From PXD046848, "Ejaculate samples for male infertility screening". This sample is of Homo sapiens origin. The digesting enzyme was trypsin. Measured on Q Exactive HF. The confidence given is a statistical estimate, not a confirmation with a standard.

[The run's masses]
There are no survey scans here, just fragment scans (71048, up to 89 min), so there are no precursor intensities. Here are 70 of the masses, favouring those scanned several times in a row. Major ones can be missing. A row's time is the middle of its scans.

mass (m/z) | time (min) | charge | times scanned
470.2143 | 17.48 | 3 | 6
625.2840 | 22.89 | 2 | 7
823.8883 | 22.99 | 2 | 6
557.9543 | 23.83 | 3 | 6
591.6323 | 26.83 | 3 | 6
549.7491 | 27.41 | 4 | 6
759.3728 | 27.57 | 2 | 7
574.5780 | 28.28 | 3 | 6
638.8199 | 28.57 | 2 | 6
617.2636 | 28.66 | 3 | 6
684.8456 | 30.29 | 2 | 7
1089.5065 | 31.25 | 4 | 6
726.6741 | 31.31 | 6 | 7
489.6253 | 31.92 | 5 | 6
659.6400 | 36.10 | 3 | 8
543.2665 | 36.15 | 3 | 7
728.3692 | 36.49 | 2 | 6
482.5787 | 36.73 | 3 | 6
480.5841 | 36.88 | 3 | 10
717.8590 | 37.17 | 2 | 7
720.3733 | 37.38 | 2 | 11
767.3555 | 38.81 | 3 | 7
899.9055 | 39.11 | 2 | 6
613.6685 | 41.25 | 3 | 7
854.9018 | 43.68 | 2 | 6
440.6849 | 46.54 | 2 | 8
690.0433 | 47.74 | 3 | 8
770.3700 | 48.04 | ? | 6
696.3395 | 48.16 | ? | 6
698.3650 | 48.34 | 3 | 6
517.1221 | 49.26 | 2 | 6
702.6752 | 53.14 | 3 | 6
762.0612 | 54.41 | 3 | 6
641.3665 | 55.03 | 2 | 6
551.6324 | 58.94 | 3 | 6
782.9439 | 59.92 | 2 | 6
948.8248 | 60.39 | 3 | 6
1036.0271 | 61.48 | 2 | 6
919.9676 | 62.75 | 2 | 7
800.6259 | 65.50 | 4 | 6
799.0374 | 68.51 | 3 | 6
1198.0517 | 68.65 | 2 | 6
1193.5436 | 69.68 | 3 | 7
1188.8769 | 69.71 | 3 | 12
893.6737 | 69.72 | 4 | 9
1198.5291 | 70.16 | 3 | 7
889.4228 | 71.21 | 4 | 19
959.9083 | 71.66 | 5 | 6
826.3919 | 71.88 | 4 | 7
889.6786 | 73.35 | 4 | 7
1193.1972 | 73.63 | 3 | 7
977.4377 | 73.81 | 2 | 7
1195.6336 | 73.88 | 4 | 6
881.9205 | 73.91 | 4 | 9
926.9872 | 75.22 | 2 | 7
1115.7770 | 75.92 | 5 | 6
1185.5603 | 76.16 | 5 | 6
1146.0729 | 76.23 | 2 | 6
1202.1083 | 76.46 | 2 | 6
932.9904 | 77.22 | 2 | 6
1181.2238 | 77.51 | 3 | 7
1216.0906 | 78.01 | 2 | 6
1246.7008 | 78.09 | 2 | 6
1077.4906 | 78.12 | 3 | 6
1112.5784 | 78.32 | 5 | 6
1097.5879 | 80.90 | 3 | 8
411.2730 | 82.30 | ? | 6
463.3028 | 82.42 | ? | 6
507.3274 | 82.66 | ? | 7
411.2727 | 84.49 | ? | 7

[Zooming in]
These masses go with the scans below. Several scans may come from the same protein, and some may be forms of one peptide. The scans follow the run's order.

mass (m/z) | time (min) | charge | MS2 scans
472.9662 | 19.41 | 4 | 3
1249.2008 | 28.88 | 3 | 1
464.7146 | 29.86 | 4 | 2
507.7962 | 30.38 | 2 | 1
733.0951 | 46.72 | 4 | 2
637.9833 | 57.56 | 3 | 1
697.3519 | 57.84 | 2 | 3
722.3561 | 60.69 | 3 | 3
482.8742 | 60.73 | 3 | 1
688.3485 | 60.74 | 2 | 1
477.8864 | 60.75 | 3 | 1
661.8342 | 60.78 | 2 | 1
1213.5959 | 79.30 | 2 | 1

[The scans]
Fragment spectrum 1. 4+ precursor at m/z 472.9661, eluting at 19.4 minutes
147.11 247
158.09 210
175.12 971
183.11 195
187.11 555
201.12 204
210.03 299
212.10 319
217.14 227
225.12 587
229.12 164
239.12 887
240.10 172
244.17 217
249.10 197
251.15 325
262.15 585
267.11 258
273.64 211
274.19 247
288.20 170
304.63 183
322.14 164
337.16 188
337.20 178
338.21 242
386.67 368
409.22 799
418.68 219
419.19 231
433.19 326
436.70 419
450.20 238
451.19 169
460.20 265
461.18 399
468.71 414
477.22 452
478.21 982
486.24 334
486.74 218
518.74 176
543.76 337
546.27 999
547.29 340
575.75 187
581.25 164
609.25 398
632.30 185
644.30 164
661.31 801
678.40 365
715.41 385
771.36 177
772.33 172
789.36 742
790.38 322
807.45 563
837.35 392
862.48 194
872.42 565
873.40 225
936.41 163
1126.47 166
Interpreted peaks: y4 546.27, b4-NH3 478.21, y1 175.12, b2-H2O 239.12, y5 661.31, y3 409.22, y6 789.36, y2 262.15, b8(2+) 477.22, y7-CH4SO(2+) 436.70, y7(2+) 468.71, b5-NH3 609.25, b7-NH3 837.35, y6-NH3(2+) 386.67, b7-NH3(2+) 419.19, y4(2+) 273.64, y1-NH3 158.09, internal-LD-CO 201.12, y9(2+) 575.75, y10(2+) 632.30, b5-H2O(2+) 304.63, y6-H2O 771.36, b2-NH3 240.10, y6-NH3 772.33, internal-LD 229.12, y7 936.41
First choice: QQTHMLDVM[Oxidation]QDHFSR
Match confidence: 0.99

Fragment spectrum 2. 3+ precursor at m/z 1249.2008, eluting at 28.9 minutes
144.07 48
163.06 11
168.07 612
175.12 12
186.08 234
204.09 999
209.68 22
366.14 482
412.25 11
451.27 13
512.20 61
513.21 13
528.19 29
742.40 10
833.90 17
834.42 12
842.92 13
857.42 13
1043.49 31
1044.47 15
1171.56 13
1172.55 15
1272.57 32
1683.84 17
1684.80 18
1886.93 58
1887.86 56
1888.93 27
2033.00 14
Interpreted peaks: oxonium HexNAc 204.09, oxonium HexNAc-2H2O 168.07, oxonium HexHexNAc 366.14, oxonium HexNAc-H2O 186.08, oxonium HexHexNAcFuc 512.20, Y1 1886.93, oxonium HexNAc fragment 144.07, y10 1272.57, y8 1043.49, oxonium Hex2HexNAc 528.19, Y0 1683.84, Y1+Fuc 2033.00, y3 451.27, y9 1171.56, y6 857.42, y1 175.12, b4 412.25, y5 742.40
First choice: LANLTQGEDQYYLR, glycosylated (about 2061 Da of glycan, composition uncertain), taking the precursor as the M+1 isotope peak
Match confidence: 0.90

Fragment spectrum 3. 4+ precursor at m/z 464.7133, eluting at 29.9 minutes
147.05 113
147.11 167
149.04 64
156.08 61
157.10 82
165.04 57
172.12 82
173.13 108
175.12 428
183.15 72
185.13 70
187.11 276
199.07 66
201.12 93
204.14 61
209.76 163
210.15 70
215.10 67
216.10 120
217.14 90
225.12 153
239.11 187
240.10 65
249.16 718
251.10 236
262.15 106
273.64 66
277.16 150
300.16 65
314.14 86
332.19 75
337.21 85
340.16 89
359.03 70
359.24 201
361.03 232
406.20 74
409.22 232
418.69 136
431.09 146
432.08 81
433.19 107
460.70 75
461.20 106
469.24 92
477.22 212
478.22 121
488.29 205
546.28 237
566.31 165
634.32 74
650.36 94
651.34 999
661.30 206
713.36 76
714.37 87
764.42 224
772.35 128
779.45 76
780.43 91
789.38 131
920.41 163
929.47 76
Compared with scan 1, the neutral mass is about 33.01 Da lighter. Recurring here: scan 1's y1, y2, y3, y4(2+) and y5.
Interpreted peaks: y1 175.12, y4 546.28, y3 409.22, y5 661.30, y7 920.41, y6 789.38, y6-NH3 772.35, y2 262.15, y7(2+) 460.70, y4(2+) 273.64, b2 240.10
First choice: [Gln->pyro-Glu]-QQTHMLDVMQDHFSR
Match confidence: 0.99

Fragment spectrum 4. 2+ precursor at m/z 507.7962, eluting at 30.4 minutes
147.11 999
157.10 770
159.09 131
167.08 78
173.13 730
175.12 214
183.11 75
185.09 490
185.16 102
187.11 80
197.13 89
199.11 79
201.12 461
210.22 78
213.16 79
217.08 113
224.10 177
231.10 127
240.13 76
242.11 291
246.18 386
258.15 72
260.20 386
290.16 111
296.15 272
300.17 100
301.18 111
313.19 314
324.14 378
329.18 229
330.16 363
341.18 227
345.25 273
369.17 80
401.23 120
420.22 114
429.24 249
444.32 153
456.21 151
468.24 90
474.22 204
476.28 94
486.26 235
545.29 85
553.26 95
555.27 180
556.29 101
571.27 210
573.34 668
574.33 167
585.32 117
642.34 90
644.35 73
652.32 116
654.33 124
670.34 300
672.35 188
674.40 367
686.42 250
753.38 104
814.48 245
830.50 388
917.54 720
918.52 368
Interpreted peaks: y1 147.11, a2 157.10, internal-VT-CO 173.13, y9 917.54, b2 185.09, internal-VT 201.12, y8 830.50, y2 246.18, y6 674.40, internal-VTE 330.16, a4 313.19, b7 670.34, b3 242.11, y3 345.25, b4 341.18, b6 571.27, b3-H2O 224.10, y4 444.32, internal-TE 231.10, b7-H2O 652.32, b6-H2O 553.26, b2-H2O 167.08, internal-GVT-H2O 240.13, internal-VT-H2O 183.11, internal-GVT 258.15
First choice: PSGVTEVVVK
Match confidence: 0.99

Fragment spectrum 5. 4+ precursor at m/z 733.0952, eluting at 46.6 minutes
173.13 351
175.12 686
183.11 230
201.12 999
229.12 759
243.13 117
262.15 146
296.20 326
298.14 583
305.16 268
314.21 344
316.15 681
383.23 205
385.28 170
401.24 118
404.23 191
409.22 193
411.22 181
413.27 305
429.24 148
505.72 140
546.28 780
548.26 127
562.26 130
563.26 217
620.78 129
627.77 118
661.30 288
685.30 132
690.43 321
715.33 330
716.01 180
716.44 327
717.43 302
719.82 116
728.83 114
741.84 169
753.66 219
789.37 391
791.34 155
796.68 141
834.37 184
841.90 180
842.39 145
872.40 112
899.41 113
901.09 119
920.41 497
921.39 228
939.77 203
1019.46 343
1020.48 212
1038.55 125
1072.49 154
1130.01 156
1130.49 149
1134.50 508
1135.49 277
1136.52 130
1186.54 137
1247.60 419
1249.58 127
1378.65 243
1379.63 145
Compared with scan 1, this peptide measures about 1040.52 Da heavier. Recurring here: that scan's y1, y2, y3, y4, y5 and y6.
Interpreted peaks: a2 201.12, y4 546.28, b2 229.12, y1 175.12, b3 316.15, b3-H2O 298.14, y9 1134.50, y7 920.41, y10 1247.60, y6 789.37, internal-SLL 314.21, y8 1019.46, y17(3+) 715.33, internal-SLL-H2O 296.20, y5 661.30, y18(3+) 753.66, y3 409.22, y20(3+) 834.37, b4-H2O 411.22, b14(2+) 841.90, y18(2+) 1130.01, y17(2+) 1072.49, b4 429.24, y2 262.15, y19(3+) 796.68, y22(3+) 901.09, a4 401.24, precursor-NH3(4+) 728.83
First choice: IDSLLEN[Deamidated]DRQQTHMLDVMQDHFSR
Match confidence: 0.80
Alternatives: IDSLLENDRQQ[Deamidated]THMLDVMQDHFSR [0.05]; IDSLLENDRQ[Deamidated]QTHMLDVMQDHFSR [0.05]

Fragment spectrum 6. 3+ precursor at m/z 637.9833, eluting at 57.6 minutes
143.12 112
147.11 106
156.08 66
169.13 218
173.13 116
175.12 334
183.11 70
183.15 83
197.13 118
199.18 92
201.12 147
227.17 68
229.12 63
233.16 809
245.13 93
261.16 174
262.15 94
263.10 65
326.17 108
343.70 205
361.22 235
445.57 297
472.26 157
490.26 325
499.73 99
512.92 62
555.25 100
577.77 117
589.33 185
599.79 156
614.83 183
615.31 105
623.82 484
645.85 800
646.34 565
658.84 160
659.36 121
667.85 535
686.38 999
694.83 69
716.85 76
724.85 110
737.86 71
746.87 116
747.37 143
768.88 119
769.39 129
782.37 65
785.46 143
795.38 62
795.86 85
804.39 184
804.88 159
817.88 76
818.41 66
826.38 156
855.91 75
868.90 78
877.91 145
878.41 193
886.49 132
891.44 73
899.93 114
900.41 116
Interpreted peaks: y6 686.38, a2 233.16, y1 175.12, y4 490.26, y3 361.22, y6(2+) 343.70, y5 589.33, b2 261.16, y4-H2O 472.26, y15(2+) 826.38, y7 785.46, y8 886.49, y14(2+) 13C 769.39, y14(2+) 768.88, y16(2+) 899.93, internal-PVE 326.17, y2 262.15, y2-NH3 245.13, y13-NH3(2+) 716.85, y15-NH3(2+) 817.88, y14(3+) 512.92
First choice: LFDSDPITVTVPVEVSR with a calcium ion in place of two protons (+37.947 Da); the site is not settled
Match confidence: 0.90

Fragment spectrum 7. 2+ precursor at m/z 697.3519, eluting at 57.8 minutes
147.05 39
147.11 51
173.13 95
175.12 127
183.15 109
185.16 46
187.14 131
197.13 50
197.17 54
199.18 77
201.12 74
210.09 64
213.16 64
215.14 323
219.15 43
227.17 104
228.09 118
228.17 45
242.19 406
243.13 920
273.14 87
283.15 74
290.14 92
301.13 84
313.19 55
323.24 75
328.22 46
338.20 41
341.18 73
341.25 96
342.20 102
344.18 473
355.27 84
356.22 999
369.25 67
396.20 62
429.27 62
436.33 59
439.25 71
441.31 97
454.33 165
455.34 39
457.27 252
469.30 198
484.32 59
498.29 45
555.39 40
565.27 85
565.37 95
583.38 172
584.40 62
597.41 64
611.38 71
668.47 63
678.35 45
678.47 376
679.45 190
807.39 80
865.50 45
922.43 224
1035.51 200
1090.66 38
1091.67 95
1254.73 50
Interpreted peaks: y7 922.43, y8 1035.51, y1 175.12, b3-H2O 228.09, y2 290.14, y4 565.27, y6 807.39, b4-H2O 341.18, y5 678.35
First choice: ASSIIDELFQDR
Match confidence: 0.90

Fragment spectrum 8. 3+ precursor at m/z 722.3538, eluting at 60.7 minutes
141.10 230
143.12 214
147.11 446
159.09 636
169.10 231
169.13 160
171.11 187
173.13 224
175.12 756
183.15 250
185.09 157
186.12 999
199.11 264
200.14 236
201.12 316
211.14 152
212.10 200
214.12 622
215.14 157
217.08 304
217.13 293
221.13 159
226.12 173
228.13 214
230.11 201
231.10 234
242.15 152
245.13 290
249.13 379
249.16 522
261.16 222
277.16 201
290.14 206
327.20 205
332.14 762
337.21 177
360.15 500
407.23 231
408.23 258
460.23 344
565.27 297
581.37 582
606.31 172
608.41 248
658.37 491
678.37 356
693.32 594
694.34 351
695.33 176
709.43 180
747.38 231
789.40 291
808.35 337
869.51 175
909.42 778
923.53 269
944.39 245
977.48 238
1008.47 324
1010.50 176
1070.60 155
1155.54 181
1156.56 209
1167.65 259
Interpreted peaks: y1 175.12, y5 678.37, y4 565.27, y6-H2O 789.40, y2 290.14
First choice: QDHFSRASSIIDELFQDR as its M+1 isotope
Match confidence: 0.50

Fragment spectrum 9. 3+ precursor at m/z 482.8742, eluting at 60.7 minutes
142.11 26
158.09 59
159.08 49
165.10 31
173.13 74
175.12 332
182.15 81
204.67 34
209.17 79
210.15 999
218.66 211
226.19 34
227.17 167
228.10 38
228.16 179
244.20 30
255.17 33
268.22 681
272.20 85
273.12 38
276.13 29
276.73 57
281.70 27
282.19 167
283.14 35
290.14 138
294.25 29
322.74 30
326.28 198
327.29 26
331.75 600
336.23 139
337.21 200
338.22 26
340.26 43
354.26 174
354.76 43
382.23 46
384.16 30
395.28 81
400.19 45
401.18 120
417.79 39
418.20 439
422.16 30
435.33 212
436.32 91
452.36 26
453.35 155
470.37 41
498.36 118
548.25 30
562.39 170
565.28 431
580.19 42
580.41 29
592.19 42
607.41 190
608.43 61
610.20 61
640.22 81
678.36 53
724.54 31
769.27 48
Relative to scan 7, the neutral mass is about 52.91 Da heavier. Shared peaks include that scan's y1, y2, y4 and y5.
Interpreted peaks: y3 418.20, y4 565.28, y1 175.12, y2 290.14, y3-NH3 401.18, b6 640.22, y1-NH3 158.09, y5 678.36, b2 159.08, b7 769.27, y3-H2O 400.19, y2-NH3 273.12, b3-H2O 228.10, y4(2+) 283.14, y4-NH3 548.25
First choice: ASSIIDELFQDR plus an iron(III) ion in place of three protons (+52.911 Da), site not determined
Match confidence: 0.90

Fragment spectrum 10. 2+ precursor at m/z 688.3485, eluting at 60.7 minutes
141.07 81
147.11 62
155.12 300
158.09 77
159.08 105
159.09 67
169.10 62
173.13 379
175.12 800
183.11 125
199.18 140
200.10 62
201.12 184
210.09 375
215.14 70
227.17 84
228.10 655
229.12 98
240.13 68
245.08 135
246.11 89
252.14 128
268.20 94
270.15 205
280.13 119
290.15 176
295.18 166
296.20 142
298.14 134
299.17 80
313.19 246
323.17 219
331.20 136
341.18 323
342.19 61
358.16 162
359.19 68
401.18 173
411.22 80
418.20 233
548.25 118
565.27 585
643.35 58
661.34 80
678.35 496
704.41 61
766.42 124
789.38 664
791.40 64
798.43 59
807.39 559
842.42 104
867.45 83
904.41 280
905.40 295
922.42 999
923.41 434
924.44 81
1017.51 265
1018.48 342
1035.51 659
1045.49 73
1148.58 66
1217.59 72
Compared with scan 7, this peptide measures about 18.01 Da lighter. Shared peaks include that scan's y1, y2, y4, y5, y6, y7 and y8.
Interpreted peaks: y7 922.42, y1 175.12, y6-H2O 789.38, y8 1035.51, b3 228.10, y4 565.27, y6 807.39, y5 678.35, b3-H2O 210.09, y8-NH3 1018.48, b4 341.18, internal-S[Dehydrated]I-CO 155.12, y7-NH3 905.40, y7-H2O 904.41, y8-H2O 1017.51, a4 313.19, y3 418.20, b4-H2O 323.17, internal-SS[Dehydrated]I 270.15, y2 290.15, y3-NH3 401.18, internal-IDE 358.16, internal-S[Dehydrated]II 296.20, internal-II-CO 199.18, internal-DE 245.08, internal-SS[Dehydrated]I-H2O 252.14, internal-S[Dehydrated]I 183.11, y4-NH3 548.25, b2 159.08, internal-II 227.17, b2-H2O 141.07, y5-NH3 661.34, internal-S[Dehydrated]IID 411.22, y1-NH3 158.09, y10 1217.59, y9 1148.58, a3 200.10
First choice: ASS[Dehydrated]IIDELFQDR
Match confidence: 0.80
Alternatives: AS[Dehydrated]SIIDELFQDR [0.10]

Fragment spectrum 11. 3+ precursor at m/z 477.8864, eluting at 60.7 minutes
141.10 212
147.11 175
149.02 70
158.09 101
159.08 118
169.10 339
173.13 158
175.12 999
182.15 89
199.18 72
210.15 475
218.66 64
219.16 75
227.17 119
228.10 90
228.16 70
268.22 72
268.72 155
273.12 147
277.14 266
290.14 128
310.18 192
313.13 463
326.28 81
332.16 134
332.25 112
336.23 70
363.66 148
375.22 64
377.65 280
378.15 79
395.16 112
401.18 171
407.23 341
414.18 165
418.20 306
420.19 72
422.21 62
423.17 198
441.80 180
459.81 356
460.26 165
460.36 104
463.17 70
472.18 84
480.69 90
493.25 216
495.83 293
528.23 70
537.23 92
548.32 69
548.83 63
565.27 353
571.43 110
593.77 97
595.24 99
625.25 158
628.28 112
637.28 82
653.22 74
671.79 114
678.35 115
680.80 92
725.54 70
Against scan 7, this peptide measures about 37.95 Da heavier. The peaks in common include that scan's y1, y2, y4 and y5.
Interpreted peaks: y1 175.12, y4 565.27, y3 418.20, y3-NH3 401.18, b6 625.25, y2-NH3 273.12, y2 290.14, b2 159.08, y5 678.35, y11-H2O(2+) 671.79, y10-H2O(2+) 628.28, y1-NH3 158.09, y9(2+) 593.77, y11(2+) 680.80, y8(2+) 537.23, b3-H2O 228.10, y7(2+) 480.69, y7-NH3(2+) 472.18, y10(2+) 637.28, y8-H2O(2+) 528.23
First choice: ASSIIDELFQDR with a calcium ion in place of two protons (+37.947 Da) (unlocalised)
Match confidence: 0.90

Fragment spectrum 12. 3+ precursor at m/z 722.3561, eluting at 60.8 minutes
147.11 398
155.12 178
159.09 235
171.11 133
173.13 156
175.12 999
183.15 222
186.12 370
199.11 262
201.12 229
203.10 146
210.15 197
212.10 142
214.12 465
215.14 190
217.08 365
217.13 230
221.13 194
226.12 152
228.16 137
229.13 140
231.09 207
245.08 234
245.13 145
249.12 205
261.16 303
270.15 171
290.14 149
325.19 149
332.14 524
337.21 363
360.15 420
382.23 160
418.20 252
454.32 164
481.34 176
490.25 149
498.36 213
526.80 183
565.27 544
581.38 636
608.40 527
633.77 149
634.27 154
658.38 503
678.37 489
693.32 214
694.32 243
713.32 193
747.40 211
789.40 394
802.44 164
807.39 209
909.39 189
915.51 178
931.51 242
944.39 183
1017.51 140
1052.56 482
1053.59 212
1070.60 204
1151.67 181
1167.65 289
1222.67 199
Interpreted peaks: y1 175.12, y4 565.27, y5 678.37, y6-H2O 789.40, y3 418.20, y6 807.39, y2 290.14, y8-H2O 1017.51
First choice: QDHFSRASSIIDELFQDR as its M+1 isotope
Match confidence: 0.85

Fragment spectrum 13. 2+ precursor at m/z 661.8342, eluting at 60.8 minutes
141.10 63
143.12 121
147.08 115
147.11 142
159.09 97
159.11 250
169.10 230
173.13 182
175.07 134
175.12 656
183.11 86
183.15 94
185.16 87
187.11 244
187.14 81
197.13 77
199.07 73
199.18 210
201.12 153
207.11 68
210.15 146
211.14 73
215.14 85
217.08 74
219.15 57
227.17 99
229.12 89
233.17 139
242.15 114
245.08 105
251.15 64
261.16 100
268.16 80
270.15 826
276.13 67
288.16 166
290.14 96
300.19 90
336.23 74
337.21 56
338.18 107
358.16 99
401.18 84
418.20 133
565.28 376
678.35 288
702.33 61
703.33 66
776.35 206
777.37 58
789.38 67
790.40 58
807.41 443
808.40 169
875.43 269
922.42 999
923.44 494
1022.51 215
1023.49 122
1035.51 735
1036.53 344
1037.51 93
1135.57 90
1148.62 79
Against scan 7, the neutral mass is about 71.04 Da lighter. The peaks in common include scan 7's y1, y2, y4, y5, y6, y7 and y8.
Interpreted peaks: y7 922.42, b3-H2O 270.15, y8 1035.51, y1 175.12, y6 807.41, y4 565.28, y5 678.35, internal-II-CO 199.18, b3 288.16, internal-SI 201.12, b2 175.07, y3 418.20, a2 147.08, internal-DE 245.08, internal-LF 261.16, internal-IDE 358.16, internal-II 227.17, y2 290.14, internal-ID 229.12, internal-SI-H2O 183.11, y3-NH3 401.18, internal-DE-CO 217.08, y6-H2O 789.38, internal-FQ 276.13
First choice: SSIIDELFQDR
Match confidence: 0.99

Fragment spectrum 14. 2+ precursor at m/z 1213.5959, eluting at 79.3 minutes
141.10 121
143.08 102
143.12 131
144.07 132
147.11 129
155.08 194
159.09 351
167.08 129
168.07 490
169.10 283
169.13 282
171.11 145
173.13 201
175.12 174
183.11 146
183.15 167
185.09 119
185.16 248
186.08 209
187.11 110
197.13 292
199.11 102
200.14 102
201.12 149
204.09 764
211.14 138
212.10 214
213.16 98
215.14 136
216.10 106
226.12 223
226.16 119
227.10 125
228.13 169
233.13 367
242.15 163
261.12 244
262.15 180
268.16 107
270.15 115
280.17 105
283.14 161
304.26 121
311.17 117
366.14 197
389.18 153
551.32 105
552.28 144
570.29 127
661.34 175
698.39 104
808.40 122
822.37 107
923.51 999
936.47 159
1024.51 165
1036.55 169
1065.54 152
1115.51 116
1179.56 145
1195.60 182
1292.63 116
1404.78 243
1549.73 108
Interpreted peaks: a2 233.13, W immonium 159.09, b2-CH4SO 197.13, b2 261.12, y2 262.15, y5 661.34, y1 175.12, y7 936.47, y9 1179.56, y6 808.40, y10 1292.63, y12 1549.73
First choice: M[Oxidation]LNTSSLLEQLNEQFNWVSR as its M+1 isotope
Match confidence: 0.85

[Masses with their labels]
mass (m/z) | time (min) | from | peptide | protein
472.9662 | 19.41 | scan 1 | QQTHMLDVM[Oxidation]QDHFSR | CLU
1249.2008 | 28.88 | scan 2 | LANLTQGEDQYYLR plus an N-glycan near 2061 Da; its composition is open, taking the precursor as the M+1 isotope peak | CLU
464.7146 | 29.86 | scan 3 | [Gln->pyro-Glu]-QQTHMLDVMQDHFSR | CLU
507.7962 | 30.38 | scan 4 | PSGVTEVVVK | CLU
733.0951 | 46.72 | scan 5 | IDSLLEN[Deamidated]DRQQTHMLDVMQDHFSR (site uncertain) | CLU
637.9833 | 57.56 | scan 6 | LFDSDPITVTVPVEVSR with a calcium ion in place of two protons (+37.947 Da); the site is not settled | CLU
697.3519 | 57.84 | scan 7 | ASSIIDELFQDR | CLU
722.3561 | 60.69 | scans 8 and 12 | QDHFSRASSIIDELFQDR as its M+1 isotope | CLU
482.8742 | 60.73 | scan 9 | ASSIIDELFQDR + an iron(III) ion in place of three protons (+52.911 Da) (site open) | CLU
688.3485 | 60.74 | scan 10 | ASS[Dehydrated]IIDELFQDR (site uncertain) | CLU
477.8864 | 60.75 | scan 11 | ASSIIDELFQDR + a calcium ion in place of two protons (+37.947 Da) (site open) | CLU
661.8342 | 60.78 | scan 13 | SSIIDELFQDR | CLU
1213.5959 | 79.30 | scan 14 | M[Oxidation]LNTSSLLEQLNEQFNWVSR as its M+1 isotope | CLU

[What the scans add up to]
- Scans 1, 2, 3, 4, 5, 6, 7, 9, 10, 11, 12, 13 and 14: 9 peptides of Clusterin (CLU, P10909). These scans cover residues 159-194, 352-385 and 399-425 of its 449 residues. Scan 8 may belong here too.